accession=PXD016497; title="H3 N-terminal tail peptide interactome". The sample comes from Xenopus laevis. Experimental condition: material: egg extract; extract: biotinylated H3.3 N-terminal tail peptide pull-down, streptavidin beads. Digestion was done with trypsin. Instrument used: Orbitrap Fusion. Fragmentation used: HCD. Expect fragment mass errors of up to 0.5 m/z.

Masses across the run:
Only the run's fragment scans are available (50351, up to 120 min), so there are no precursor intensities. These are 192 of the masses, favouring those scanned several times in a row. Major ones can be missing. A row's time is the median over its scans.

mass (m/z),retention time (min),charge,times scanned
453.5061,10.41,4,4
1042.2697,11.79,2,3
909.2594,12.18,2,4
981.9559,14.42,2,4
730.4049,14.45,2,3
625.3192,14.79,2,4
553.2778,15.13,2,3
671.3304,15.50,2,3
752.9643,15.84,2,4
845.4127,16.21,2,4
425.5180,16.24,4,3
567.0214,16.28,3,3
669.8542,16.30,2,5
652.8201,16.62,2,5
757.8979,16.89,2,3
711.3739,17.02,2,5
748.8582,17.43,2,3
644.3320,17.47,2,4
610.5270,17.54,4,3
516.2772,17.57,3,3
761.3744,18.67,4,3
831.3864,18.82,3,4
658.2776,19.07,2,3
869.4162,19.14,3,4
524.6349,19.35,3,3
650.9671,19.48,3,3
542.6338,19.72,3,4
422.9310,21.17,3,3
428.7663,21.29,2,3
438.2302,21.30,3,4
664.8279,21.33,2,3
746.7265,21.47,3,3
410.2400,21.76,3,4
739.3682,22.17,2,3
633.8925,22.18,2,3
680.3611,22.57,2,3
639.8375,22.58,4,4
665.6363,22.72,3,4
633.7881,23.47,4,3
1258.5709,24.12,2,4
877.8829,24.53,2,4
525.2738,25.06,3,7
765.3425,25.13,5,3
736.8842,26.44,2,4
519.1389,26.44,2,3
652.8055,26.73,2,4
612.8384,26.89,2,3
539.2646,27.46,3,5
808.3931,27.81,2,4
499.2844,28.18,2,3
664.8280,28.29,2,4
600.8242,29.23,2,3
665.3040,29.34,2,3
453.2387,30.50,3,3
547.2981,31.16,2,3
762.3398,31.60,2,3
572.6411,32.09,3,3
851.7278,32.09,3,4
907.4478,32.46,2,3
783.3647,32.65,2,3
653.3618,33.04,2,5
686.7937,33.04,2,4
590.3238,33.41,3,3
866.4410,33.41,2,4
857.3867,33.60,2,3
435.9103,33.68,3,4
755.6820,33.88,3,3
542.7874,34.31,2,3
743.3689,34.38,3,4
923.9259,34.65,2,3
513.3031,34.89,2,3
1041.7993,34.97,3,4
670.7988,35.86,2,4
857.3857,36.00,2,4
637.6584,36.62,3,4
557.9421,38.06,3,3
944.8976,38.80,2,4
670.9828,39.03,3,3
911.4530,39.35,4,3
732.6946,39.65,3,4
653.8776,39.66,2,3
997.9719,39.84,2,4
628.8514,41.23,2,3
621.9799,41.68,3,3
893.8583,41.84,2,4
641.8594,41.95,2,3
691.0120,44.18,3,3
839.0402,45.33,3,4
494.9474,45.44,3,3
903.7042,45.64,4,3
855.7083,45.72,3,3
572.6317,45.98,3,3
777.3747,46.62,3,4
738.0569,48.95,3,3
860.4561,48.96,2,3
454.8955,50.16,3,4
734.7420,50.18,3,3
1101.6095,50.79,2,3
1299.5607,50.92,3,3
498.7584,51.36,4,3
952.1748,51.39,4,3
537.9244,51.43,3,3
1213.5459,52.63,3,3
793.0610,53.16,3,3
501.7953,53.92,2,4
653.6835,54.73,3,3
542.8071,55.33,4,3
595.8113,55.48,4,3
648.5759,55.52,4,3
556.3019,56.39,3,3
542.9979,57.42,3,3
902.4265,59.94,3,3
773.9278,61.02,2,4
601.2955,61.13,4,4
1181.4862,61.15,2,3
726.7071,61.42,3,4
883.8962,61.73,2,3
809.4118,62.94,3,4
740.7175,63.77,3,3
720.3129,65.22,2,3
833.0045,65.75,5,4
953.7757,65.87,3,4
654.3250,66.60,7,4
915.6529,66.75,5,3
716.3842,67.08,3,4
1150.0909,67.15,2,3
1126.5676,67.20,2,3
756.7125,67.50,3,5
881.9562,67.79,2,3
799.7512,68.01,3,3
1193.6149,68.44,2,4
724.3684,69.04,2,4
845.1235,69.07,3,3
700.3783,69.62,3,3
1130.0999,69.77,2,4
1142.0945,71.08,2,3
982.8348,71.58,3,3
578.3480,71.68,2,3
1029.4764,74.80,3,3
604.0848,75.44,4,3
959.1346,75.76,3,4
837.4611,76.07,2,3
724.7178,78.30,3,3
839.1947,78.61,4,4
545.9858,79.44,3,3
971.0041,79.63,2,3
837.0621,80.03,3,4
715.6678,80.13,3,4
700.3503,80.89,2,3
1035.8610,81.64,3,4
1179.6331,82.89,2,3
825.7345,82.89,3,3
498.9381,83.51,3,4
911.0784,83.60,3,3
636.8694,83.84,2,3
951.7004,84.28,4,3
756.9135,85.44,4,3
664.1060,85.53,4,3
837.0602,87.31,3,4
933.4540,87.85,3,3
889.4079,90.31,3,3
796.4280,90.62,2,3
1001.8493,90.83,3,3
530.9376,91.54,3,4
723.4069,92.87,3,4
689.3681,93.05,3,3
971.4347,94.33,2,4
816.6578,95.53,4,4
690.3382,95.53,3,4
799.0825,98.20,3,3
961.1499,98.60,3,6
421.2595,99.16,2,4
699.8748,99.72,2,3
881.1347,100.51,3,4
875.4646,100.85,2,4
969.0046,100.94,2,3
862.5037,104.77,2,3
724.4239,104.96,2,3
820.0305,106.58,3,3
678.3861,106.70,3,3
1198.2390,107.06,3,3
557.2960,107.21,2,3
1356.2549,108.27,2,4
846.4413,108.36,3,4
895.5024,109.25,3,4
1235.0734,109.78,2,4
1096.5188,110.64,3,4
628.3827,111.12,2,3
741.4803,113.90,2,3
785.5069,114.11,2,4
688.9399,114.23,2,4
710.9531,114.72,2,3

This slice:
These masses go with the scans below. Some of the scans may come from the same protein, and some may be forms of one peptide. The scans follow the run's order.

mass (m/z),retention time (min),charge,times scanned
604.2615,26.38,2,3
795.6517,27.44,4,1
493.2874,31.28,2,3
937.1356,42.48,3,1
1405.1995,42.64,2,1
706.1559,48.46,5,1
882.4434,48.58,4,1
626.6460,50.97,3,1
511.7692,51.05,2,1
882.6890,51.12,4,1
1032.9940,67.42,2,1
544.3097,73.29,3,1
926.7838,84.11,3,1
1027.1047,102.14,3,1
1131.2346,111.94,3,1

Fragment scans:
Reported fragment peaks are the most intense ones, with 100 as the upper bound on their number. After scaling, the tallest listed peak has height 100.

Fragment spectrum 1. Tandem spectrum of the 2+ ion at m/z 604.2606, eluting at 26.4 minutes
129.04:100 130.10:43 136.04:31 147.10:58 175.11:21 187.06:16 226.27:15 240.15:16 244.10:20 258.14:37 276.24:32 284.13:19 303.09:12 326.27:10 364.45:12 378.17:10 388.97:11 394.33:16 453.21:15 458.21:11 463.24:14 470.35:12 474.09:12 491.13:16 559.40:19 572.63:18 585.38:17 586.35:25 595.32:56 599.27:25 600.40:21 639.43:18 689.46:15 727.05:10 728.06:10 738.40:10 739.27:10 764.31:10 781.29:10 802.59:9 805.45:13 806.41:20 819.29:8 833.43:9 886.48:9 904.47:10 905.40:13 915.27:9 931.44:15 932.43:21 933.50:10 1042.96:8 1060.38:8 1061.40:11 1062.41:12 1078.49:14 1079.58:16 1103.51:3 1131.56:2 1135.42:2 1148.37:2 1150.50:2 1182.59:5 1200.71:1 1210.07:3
Peptide call: KFECTECGYK
Confidence in the match: 75%
Also possible: other, probability 25%
Assigned peaks: 129.04 y1-H2O | 136.04 Imm-Y | 147.10 y1 | 258.14 b2-H2O | 276.24 b2 | 453.21 y4-NH3 | 470.35 y4 | 595.32 parent-H2O 2+ | 599.27 y5 | 738.40 b6 | 932.43 y8 | 933.50 y8 isotope | 1061.40 b9 | 1062.41 y9-NH3 | 1079.58 y9

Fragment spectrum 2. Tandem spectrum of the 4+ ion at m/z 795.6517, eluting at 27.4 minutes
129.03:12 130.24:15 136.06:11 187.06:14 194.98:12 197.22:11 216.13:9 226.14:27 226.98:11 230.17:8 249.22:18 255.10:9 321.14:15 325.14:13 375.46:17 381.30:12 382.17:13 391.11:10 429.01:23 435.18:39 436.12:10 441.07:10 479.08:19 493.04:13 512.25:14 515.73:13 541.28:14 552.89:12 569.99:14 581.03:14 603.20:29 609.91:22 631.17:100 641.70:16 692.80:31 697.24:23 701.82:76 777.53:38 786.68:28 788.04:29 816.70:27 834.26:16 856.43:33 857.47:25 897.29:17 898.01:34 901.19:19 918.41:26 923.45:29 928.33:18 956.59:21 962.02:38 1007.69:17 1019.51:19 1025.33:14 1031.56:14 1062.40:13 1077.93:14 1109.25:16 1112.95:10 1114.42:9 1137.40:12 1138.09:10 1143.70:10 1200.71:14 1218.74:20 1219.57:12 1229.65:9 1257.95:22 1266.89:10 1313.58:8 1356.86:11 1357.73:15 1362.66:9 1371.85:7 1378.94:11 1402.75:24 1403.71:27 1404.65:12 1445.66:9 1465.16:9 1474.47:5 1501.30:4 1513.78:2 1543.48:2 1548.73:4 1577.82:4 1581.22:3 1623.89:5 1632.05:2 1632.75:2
Peptide call: RYDPVPQVTSNQYTQPSPVVVNHSTHTK
Confidence in the match: 99%
Also possible: none in contention
Assigned peaks: 129.03 a1 or y1-H2O | 136.06 Imm-Y | 230.17 y2-H2O | 429.01 b7 2+ | 435.18 b3 | 436.12 b3 isotope | 609.91 y11 2+ | 631.17 b5 | 701.82 y13 2+ | 816.70 y15 2+ or b14-H2O 2+ | 856.43 b7 | 898.01 y16 2+ | 923.45 y8 | 962.02 y17 2+ | 1019.51 y18 2+ | 1062.40 y19 2+ | 1112.95 y20 2+ | 1143.70 b10 | 1218.74 y11 | 1219.57 y11 isotope | 1229.65 a11 | 1357.73 a12 | 1402.75 y13 | 1403.71 y13 isotope | 1513.78 y14-NH3 | 1548.73 b13 | 1632.05 y15 | 1632.75 b14-NH3

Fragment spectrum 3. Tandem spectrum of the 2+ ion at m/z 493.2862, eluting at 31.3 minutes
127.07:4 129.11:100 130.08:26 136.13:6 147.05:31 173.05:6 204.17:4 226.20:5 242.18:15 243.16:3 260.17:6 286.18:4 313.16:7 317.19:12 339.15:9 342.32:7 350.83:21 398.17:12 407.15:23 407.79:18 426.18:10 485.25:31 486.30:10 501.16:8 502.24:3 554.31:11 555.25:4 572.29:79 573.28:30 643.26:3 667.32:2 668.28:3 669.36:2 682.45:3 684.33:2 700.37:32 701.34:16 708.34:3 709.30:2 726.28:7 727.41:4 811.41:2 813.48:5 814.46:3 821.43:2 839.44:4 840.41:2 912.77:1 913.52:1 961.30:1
Peptide call: GDLKSPAGLK
Confidence in the match: 99%
Also possible: none in contention
Assigned peaks: 129.11 y1-H2O | 147.05 y1 | 173.05 b2 | 242.18 y2-H2O | 260.17 y2 | 286.18 b3 | 317.19 y3 | 350.83 y7 2+ | 398.17 y8-H2O 2+ | 407.15 y8 2+ | 485.25 y5 | 486.30 y5 isotope | 501.16 b5 | 502.24 b5 isotope | 554.31 y6-H2O | 572.29 y6 | 573.28 y6 isotope | 682.45 y7-H2O | 700.37 y7 | 701.34 y7 isotope | 708.34 b8-H2O | 726.28 b8 | 727.41 b8 isotope | 813.48 y8 | 821.43 b9-H2O | 839.44 b9 | 840.41 b9 isotope

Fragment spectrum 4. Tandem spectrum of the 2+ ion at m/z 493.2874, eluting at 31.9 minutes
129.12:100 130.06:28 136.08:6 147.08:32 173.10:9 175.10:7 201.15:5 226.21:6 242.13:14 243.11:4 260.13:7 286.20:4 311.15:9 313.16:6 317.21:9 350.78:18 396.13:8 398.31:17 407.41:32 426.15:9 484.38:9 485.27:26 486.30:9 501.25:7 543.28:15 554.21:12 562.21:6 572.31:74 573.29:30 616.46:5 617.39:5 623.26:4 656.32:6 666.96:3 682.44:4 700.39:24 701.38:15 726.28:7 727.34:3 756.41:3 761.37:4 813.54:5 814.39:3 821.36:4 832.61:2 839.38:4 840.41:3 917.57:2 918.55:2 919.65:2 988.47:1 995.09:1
Same precursor as scan 3. Recurring here: that scan's y2, y3, y5, y6, y7, y7 2+, y8 and y8 2+.
Peptide call: GDLKSPAGLK
Confidence in the match: 99%
Also possible: none in contention
Assigned peaks: 129.12 y1-H2O | 147.08 y1 | 173.10 b2 | 242.13 y2-H2O | 260.13 y2 | 286.20 b3 | 317.21 y3 | 350.78 y7 2+ | 396.13 b4-H2O | 398.31 y8-H2O 2+ | 407.41 y8 2+ | 484.38 parent-H2O 2+ | 485.27 y5 | 486.30 y5 isotope | 501.25 b5 | 554.21 y6-H2O | 572.31 y6 | 573.29 y6 isotope | 682.44 y7-H2O | 700.39 y7 | 726.28 b8 | 727.34 b8 isotope | 813.54 y8 | 814.39 y8 isotope | 821.36 b9-H2O | 839.38 b9

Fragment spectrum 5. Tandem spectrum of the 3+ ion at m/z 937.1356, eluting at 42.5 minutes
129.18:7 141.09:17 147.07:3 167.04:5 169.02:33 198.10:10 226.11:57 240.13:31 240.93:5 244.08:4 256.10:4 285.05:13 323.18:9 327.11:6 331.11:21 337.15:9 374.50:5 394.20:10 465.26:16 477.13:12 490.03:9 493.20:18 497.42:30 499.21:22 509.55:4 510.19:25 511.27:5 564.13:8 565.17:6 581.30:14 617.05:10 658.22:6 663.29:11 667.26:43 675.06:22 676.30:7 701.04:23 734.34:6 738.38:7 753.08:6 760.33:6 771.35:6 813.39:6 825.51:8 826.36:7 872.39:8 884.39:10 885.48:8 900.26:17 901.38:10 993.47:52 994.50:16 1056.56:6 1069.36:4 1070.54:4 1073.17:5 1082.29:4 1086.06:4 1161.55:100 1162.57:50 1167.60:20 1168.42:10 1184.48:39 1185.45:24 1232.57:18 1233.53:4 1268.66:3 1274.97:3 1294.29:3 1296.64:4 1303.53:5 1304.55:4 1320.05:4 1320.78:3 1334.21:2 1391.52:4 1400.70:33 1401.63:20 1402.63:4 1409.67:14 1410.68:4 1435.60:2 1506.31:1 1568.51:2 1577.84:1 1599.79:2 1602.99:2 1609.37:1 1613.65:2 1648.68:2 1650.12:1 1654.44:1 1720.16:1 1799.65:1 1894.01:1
Peptide call: IGNPQPYNDGQPQPAAPAPASAPAPAPSK
Confidence in the match: 98%
Also possible: none in contention
Assigned peaks: 147.07 y1 | 285.05 b3 | 331.11 y3 | 493.20 b5-NH3 | 497.42 y11 2+ | 499.21 y5 | 510.19 b5 | 511.27 b5 isotope | 581.30 y13 2+ | 617.05 y14 2+ | 667.26 y7 | 701.04 y16 2+ | 738.38 y8 | 813.39 y18 2+ | 825.51 y9 | 884.39 b8 | 993.47 y11 | 994.50 y11 isotope | 1161.55 y13 | 1162.57 y13 isotope | 1184.48 b11 | 1185.45 b11 isotope | 1232.57 y14 | 1233.53 y14 isotope | 1303.53 y15 | 1304.55 y15 isotope | 1320.05 y27 2+ | 1391.52 b13-H2O | 1400.70 y16 | 1401.63 y16 isotope | 1409.67 b13 | 1410.68 b13 isotope | 1648.68 b16

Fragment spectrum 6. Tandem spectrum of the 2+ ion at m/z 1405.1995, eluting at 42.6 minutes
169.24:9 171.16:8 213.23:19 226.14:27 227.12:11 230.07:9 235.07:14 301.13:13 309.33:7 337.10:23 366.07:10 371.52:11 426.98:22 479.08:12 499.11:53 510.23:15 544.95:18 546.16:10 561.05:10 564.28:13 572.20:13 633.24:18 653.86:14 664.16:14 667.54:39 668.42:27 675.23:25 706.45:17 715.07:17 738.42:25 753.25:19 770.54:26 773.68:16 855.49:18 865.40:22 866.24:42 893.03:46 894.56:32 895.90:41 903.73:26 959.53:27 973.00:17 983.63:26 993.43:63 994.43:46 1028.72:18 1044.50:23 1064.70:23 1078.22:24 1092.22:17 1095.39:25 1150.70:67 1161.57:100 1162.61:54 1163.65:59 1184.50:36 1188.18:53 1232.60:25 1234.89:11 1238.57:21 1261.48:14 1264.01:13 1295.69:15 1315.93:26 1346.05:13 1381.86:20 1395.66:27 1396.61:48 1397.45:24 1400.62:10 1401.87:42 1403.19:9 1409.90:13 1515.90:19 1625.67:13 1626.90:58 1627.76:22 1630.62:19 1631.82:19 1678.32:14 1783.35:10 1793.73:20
The same neutral mass as scan 5, at another charge and at about the same time. Recurring here: scan 5's b11, y5, y7, y8, y11, y13, y14 and y16.
Peptide call: IGNPQPYNDGQPQPAAPAPASAPAPAPSK
Confidence in the match: 90%
Also possible: none in contention
Assigned peaks: 171.16 b2 | 499.11 y5 | 510.23 b5 | 667.54 y7 | 738.42 y8 | 753.25 b7-NH3 | 770.54 b7 | 866.24 b8-H2O | 993.43 y11 | 994.43 y11 isotope | 1064.70 y12 | 1150.70 y24 2+ | 1161.57 y13 | 1162.61 y13 isotope | 1184.50 b11 | 1232.60 y14 | 1396.61 parent-H2O 2+ | 1400.62 y16 | 1625.67 y18 | 1630.62 b16-H2O | 1631.82 b16-H2O isotope

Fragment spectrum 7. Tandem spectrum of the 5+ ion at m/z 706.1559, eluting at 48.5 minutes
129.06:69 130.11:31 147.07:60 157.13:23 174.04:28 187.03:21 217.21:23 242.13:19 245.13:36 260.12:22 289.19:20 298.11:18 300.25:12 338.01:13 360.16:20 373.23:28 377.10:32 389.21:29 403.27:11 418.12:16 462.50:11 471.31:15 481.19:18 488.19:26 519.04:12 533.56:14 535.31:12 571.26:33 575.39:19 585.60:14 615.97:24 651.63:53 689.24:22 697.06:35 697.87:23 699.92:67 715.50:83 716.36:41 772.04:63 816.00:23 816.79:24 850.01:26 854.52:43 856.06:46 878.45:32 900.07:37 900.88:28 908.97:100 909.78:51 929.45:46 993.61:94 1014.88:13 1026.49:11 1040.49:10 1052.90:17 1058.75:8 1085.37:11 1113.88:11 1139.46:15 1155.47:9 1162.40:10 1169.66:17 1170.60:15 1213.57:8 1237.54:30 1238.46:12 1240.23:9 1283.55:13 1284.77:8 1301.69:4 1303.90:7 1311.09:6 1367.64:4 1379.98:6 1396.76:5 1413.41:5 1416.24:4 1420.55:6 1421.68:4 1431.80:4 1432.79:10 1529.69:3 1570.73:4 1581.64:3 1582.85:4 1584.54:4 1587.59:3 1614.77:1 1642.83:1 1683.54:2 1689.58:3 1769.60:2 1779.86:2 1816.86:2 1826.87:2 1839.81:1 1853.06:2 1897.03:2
Peptide call: LANVHQATSENHEQAADPAIQALESRQEDILK
Confidence in the match: 99%
Also possible: none in contention
Assigned peaks: 129.06 y1-H2O | 147.07 y1 | 157.13 a2 | 242.13 y2-H2O | 245.13 y4 2+ | 260.12 y2 | 373.23 y3 | 418.12 b8 2+ | 471.31 y4-NH3 | 488.19 y4 | 535.31 b5 | 615.97 y10 2+ | 651.63 y11 2+ or b12 2+ | 715.50 y12 2+ | 772.04 y13 2+ | 816.00 b15 2+ | 856.06 y15 2+ | 900.07 b17-H2O 2+ | 908.97 b17 2+ | 1113.88 b21 2+ | 1213.57 y10-NH3 | 1283.55 y11-H2O | 1301.69 y11 | 1431.80 b13 | 1432.79 y26 2+ | 1816.86 b17 | 1897.03 y17

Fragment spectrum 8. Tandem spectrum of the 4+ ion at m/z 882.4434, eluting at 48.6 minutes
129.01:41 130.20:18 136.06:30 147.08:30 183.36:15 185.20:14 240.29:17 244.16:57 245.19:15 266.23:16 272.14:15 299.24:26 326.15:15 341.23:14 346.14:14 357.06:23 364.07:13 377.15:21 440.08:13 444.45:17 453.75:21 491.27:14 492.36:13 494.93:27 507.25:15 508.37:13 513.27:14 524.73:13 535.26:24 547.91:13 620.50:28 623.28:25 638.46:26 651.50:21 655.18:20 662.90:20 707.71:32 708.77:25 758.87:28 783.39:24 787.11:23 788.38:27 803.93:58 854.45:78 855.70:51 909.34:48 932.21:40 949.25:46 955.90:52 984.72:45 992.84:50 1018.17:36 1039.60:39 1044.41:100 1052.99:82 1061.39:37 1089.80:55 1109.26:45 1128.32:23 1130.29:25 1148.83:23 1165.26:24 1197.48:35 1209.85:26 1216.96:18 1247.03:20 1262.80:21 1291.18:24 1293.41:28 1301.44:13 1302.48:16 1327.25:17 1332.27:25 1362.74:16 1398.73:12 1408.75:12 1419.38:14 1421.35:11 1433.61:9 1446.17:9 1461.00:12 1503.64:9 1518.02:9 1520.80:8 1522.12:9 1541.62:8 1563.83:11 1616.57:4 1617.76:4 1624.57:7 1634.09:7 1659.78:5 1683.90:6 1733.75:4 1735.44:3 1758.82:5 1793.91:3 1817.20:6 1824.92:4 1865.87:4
The same neutral mass as scan 7, at another charge and at about the same time. Shared peaks include that scan's b5, b17 2+ and y1.
Peptide call: LANVHQATSENHEQAADPAIQALESRQEDILK
Confidence in the match: 99%
Also possible: none in contention
Assigned peaks: 129.01 y1-H2O | 147.08 y1 | 185.20 b2 | 299.24 b3 | 494.93 y8 2+ | 535.26 b5 | 788.38 y21 3+ | 909.34 b17 2+ | 932.21 y25 3+ | 949.25 y17 2+ | 955.90 y26 3+ | 984.72 y18 2+ | 992.84 b19 2+ | 1302.48 b12 | 1541.62 b14-H2O | 1634.09 b30 2+ | 1683.90 b16-H2O

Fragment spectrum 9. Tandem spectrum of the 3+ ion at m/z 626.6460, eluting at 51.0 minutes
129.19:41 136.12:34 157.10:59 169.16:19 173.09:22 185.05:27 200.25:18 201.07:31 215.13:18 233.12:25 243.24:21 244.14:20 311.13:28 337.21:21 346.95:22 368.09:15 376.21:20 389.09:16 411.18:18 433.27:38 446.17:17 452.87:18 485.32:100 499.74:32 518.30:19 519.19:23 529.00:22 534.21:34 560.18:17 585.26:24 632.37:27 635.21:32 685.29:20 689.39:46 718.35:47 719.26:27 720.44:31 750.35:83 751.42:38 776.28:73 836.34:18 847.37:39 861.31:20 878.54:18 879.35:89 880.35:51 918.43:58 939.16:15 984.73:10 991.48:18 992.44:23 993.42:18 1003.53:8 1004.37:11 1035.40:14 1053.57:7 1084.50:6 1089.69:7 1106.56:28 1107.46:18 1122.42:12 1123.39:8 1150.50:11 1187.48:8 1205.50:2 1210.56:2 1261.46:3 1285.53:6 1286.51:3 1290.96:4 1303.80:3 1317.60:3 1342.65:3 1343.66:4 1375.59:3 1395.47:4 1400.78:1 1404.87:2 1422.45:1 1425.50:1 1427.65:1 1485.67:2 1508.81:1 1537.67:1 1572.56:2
Peptide call: ALGNYGPVNIEDTTGSAAK
Confidence in the match: 99%
Also possible: none in contention
Assigned peaks: 136.12 Imm-Y | 157.10 a2 | 185.05 b2 | 201.07 y2-NH3 | 337.21 b7 2+ | 376.21 y4 | 433.27 y5 | 519.19 b5 | 534.21 y6 | 635.21 y7 | 750.35 y8 | 751.42 y8 isotope | 847.37 y17 2+ | 861.31 y9-H2O | 879.35 y9 | 880.35 y9 isotope | 992.44 y10 | 1106.56 y11 | 1107.46 y11 isotope | 1205.50 y12 | 1285.53 y13-NH3 | 1286.51 y13-NH3 isotope | 1342.65 y14-NH3 | 1427.65 b14-H2O | 1485.67 b15-NH3

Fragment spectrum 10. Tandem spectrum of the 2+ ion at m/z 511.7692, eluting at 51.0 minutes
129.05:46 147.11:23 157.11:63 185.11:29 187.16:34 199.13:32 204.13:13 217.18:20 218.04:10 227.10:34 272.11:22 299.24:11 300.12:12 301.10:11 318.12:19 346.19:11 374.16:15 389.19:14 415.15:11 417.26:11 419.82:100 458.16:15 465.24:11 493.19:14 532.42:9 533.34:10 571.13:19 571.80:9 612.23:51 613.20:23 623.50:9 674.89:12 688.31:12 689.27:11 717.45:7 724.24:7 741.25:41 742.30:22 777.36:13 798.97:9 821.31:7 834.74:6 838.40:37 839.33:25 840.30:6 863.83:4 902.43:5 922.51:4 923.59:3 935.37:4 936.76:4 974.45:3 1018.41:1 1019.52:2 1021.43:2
Peptide call: ALPEFFNGK
Confidence in the match: 99%
Also possible: none in contention
Assigned peaks: 129.05 y1-H2O | 147.11 y1 | 157.11 a2 | 185.11 b2 | 204.13 y2 | 300.12 y3-H2O | 318.12 y3 | 419.82 y7 2+ | 465.24 y4 | 612.23 y5 | 613.20 y5 isotope | 724.24 y6-NH3 | 741.25 y6 | 742.30 y6 isotope | 821.31 y7-NH3 | 838.40 y7 | 839.33 y7 isotope

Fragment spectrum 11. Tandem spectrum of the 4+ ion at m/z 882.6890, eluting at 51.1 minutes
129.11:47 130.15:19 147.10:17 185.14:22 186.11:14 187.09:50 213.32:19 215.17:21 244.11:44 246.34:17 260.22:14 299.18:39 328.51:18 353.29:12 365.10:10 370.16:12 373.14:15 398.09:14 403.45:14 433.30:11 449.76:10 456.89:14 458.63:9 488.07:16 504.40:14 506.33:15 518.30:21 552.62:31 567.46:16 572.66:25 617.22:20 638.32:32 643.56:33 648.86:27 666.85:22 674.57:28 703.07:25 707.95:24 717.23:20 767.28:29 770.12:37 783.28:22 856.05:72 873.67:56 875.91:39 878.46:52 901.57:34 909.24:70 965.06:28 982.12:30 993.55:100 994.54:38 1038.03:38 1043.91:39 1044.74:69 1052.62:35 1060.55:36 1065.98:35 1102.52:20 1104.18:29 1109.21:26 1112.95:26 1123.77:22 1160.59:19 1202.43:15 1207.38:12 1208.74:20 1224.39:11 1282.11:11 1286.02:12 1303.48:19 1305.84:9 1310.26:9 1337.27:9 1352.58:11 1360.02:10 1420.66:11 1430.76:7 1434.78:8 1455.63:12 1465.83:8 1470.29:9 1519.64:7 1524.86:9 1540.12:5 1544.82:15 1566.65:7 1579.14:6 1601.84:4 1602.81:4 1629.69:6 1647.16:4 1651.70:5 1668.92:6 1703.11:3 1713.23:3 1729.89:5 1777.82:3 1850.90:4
Peptide call: LANVHQATSEN[+0.9840]HEQAADPAIQALESRQEDILK
Confidence in the match: 45%
Also possible: LANVHQ[+0.9840]ATSENHEQAADPAIQALESRQEDILK, probability 30%; LANVHQATSENHEQ[+0.9840]AADPAIQALESRQEDILK, probability 5%; other, probability 20%
Assigned peaks, taking the likeliest candidate: 129.11 y1-H2O | 147.10 y1 | 185.14 b2 | 187.09 y3 2+ | 260.22 y2 | 299.18 b3 | 370.16 a4 | 373.14 y3 | 398.09 b4 | 488.07 y4 | 518.30 b5-NH3 | 617.22 y5 | 717.23 b13 2+ or b7-NH3 | 856.05 y15 2+ | 878.46 parent-H2O 4+ | 901.57 y7 | 909.24 b17 2+ | 993.55 b19 2+ | 1052.62 b29 3+ | 1104.18 y20-H2O 2+ | 1112.95 y20 2+ | 1303.48 b12 or y23 2+ | 1524.86 y13-H2O

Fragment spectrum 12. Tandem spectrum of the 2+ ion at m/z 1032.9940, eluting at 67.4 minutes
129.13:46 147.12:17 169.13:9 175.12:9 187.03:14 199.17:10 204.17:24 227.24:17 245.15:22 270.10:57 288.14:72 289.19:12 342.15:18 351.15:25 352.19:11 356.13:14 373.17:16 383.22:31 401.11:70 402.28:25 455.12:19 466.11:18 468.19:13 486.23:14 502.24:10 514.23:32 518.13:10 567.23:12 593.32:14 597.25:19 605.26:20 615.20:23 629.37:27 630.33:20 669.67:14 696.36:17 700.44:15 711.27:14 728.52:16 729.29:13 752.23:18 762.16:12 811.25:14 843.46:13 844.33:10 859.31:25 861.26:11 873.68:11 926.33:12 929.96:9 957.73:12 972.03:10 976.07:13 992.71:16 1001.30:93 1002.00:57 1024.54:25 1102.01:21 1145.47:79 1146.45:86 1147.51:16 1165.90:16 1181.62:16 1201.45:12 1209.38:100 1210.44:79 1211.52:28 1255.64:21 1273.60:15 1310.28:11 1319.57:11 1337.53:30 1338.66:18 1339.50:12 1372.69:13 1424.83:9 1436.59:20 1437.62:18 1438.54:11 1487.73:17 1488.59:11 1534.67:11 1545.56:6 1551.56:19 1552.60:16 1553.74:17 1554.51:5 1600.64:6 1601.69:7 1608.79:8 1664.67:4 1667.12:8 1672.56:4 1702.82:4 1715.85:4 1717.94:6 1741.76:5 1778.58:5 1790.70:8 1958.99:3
Peptide call: SSILLDVKPWDDETDM[+15.9949]GK
Confidence in the match: 99%
Also possible: none in contention
Assigned peaks: 129.13 y1-H2O | 147.12 y1 or a2 | 175.12 b2 | 187.03 y2-NH3 | 204.17 y2 | 270.10 b3-H2O | 288.14 b3 | 351.15 y3 | 373.17 a4 | 383.22 b4-H2O | 401.11 b4 | 402.28 b4 isotope | 466.11 y4 | 486.23 a5 | 514.23 b5 | 567.23 y5 | 605.26 y10 2+ | 629.37 b6 | 696.36 y6 | 700.44 a7 | 728.52 b7 | 811.25 y7 | 926.33 y8 | 1209.38 y10 | 1210.44 y10 isotope | 1319.57 y11-H2O | 1337.53 y11 | 1338.66 y11 isotope | 1436.59 y12 | 1437.62 y12 isotope | 1534.67 y13-NH3 | 1551.56 y13 | 1552.60 y13 isotope | 1664.67 y14

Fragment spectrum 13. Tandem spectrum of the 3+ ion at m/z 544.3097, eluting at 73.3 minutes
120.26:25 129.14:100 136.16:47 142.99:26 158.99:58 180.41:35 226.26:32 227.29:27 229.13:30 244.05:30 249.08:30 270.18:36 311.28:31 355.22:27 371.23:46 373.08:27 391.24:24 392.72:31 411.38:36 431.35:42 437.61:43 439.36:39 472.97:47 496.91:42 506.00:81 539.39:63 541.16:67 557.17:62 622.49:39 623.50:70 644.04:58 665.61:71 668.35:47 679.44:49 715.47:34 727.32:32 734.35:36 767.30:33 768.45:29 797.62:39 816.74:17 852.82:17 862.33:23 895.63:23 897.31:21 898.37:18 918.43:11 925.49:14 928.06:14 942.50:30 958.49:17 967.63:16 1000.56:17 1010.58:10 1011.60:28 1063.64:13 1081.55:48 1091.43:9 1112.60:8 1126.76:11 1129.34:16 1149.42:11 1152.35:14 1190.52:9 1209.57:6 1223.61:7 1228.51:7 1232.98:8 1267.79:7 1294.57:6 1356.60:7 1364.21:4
Peptide call: RLTPAEVKDYLAAIA
Confidence in the match: 99%
Also possible: none in contention
Assigned peaks: 129.14 a1 | 136.16 Imm-Y | 270.18 b2 | 371.23 b3 | 506.00 b9 2+ | 539.39 b5 | 644.04 b11 2+ | 668.35 b6 | 679.44 b12 2+ | 767.30 b7 | 895.63 b8 | 1010.58 b9

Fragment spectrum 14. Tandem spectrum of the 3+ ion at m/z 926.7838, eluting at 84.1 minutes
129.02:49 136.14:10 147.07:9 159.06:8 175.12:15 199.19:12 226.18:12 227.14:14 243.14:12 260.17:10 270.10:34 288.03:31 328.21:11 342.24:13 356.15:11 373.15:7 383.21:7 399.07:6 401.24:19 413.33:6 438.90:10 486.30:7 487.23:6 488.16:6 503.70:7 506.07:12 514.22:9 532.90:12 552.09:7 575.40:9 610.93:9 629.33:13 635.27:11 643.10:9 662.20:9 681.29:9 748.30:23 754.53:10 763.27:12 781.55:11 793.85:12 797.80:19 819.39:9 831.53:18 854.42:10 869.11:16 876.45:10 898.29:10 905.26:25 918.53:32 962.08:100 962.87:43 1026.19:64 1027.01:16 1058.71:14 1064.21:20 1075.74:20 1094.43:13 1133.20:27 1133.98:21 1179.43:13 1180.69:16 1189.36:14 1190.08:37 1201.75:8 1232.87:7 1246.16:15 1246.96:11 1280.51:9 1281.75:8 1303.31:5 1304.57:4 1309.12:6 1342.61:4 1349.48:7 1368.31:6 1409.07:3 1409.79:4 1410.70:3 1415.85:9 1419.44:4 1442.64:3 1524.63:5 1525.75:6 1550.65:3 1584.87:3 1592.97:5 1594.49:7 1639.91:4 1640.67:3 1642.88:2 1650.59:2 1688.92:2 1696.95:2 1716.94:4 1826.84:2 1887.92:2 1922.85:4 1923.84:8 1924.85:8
Relative to scan 12, the neutral mass is about 713.36 Da heavier. Recurring here: scan 12's b3, b4, b5 and b6. Shifted by that mass: that scan's y4 to 1179.43 (y10 here), y5 to 1280.51 (y11 here), y6 to 1409.79 (y12 here), y7 to 1524.63 (y13 here), y8 to 1639.91 (y14 here).
Peptide call: SSILLDVKPWDDETDMGKLEECVR
Confidence in the match: 99%
Also possible: none in contention
Assigned peaks: 147.07 a2 | 159.06 Imm-W | 175.12 y1 or b2 | 260.17 a3 | 270.10 b3-H2O | 288.03 b3 | 373.15 a4 | 383.21 b4-H2O | 401.24 b4 | 438.90 y7 2+ | 486.30 a5 | 506.07 y4 | 514.22 b5 | 532.90 y9 2+ | 629.33 b6 | 635.27 y5 | 748.30 y6 | 763.27 y13 2+ | 869.11 y22 3+ or b23 3+ | 876.45 y7 | 962.08 y16 2+ | 1026.19 y17 2+ | 1075.74 y18 2+ | 1133.20 y19 2+ | 1179.43 y10 | 1180.69 y20-H2O 2+ | 1189.36 y20 2+ | 1201.75 b21 2+ | 1246.16 y21 2+ | 1280.51 y11 | 1409.79 y12 | 1410.70 y12 isotope | 1524.63 y13 | 1525.75 y13 isotope | 1639.91 y14 | 1922.85 y16

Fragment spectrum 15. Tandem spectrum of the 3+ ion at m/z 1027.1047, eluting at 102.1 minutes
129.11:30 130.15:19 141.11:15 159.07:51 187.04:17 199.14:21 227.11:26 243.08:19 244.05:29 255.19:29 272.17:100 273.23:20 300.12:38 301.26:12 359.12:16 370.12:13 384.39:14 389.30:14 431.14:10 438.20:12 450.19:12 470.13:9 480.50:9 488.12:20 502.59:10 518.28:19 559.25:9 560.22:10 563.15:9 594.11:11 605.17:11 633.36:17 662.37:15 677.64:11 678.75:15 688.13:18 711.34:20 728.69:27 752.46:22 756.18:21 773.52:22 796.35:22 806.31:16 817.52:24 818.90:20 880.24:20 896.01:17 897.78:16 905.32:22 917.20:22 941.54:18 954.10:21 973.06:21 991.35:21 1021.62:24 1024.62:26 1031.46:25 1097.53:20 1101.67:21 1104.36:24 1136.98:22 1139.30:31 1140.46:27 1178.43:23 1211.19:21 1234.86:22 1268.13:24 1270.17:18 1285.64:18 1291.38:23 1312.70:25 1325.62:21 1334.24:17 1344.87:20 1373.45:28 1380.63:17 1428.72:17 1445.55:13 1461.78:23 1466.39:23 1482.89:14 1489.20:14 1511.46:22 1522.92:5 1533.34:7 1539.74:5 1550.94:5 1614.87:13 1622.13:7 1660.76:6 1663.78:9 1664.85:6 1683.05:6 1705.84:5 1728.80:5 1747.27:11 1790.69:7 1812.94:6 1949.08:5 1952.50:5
Peptide call: WIMDTDVFNEWMNEEDYEVDENKK
Confidence in the match: 90%
Also possible: none in contention
Assigned peaks: 129.11 y1-H2O | 159.07 Imm-W | 272.17 a2 | 300.12 b2 | 389.30 y3 | 431.14 b3 | 518.28 y4 | 633.36 y5 | 756.18 y12 2+ | 773.52 y18 3+ | 1024.62 y8 | 1104.36 b9-H2O | 1139.30 y9 | 1140.46 y9 isotope | 1511.46 y12

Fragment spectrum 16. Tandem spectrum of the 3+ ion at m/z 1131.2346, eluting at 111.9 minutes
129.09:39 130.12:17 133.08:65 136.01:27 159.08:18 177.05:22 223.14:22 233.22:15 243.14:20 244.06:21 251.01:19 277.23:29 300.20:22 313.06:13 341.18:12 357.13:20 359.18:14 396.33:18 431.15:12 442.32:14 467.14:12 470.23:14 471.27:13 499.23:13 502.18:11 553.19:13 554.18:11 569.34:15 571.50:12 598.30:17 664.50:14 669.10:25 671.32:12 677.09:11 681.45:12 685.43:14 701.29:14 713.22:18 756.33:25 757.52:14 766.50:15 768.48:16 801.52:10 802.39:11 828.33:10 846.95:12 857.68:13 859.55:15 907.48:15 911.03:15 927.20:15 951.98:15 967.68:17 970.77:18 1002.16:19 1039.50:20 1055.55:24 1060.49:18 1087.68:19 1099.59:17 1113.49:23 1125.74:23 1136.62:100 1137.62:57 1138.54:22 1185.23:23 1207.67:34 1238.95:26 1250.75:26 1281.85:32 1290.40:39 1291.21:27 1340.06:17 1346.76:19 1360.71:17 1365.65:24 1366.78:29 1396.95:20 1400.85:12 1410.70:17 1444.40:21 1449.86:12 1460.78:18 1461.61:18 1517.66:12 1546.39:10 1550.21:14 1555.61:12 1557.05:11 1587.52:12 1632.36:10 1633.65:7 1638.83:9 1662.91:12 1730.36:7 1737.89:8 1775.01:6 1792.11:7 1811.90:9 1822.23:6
Peptide call: SYIEGYVPSQ[+0.9840]ADVAVFDALSAAPPADLFHALR
Confidence in the match: 55%
Also possible: SYIEGYVPSQADVAVFDALSAAPPADLFHALR at M+1, probability 20%; other, probability 25%
Assigned peaks, taking the likeliest candidate: 136.01 Imm-Y | 223.14 a2 | 251.01 b2 | 341.18 y3-H2O | 359.18 y3 | 713.22 b6 | 756.33 y6 | 757.52 y6 isotope | 1039.50 y9 | 1136.62 y10 | 1137.62 y10 isotope | 1207.67 y11 | 1281.85 y25-H2O 2+ | 1290.40 y25 2+ | 1340.06 y26 2+ | 1365.65 y13 | 1410.70 b13 | 1460.78 y14-H2O | 1517.66 b29 2+ | 1811.90 y17

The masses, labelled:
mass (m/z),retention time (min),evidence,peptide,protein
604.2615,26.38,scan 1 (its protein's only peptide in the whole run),KFECTECGYK (uncertain),"Uncharacterized protein (A0A974HAK6), if the peptide is right (rests on one peptide)"
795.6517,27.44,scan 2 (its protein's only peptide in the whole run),RYDPVPQVTSNQYTQPSPVVVNHSTHTK,Zona occludens protein 1 (A0A8J1MR69) (rests on one peptide)
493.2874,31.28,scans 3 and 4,GDLKSPAGLK,eef1b
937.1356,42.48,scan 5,IGNPQPYNDGQPQPAAPAPASAPAPAPSK,rpa1
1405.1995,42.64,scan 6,IGNPQPYNDGQPQPAAPAPASAPAPAPSK,rpa1
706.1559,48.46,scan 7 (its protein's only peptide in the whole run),LANVHQATSENHEQAADPAIQALESRQEDILK,aimp2.L (rests on one peptide)
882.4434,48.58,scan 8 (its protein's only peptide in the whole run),LANVHQATSENHEQAADPAIQALESRQEDILK,aimp2.L (rests on one peptide)
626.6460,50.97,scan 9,ALGNYGPVNIEDTTGSAAK,eef1b
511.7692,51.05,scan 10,ALPEFFNGK,smarcc1.L
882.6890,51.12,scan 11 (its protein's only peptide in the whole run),LANVHQATSEN[+0.9840]HEQAADPAIQALESRQEDILK (only a guess),"aimp2.L, if the peptide is right (rests on one peptide)"
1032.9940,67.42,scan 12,SSILLDVKPWDDETDM[+15.9949]GK,eef1b
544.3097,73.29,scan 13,RLTPAEVKDYLAAIA,psma2
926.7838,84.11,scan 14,SSILLDVKPWDDETDMGKLEECVR,a variant or close relative of eef1b
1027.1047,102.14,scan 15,WIMDTDVFNEWMNEEDYEVDENKK,smarcc1.L
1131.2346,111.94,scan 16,SYIEGYVPSQ[+0.9840]ADVAVFDALSAAPPADLFHALR (uncertain),"eef1b, if the peptide is right"

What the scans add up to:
- Scans 3, 4, 9, 12 and 14: 4 peptides of Elongation factor 1-beta (eef1b, P30151) or of its close relatives. Scan 16 may belong here too.
- Scans 10 and 15: 2 peptides of SWI/SNF related, matrix associated, actin dependent regulator of chromatin, subfamily c, member 1 L homeolog (smarcc1.L, Q7ZY22). These scans cover residues 371-394 and 569-577 of its 1226 residues.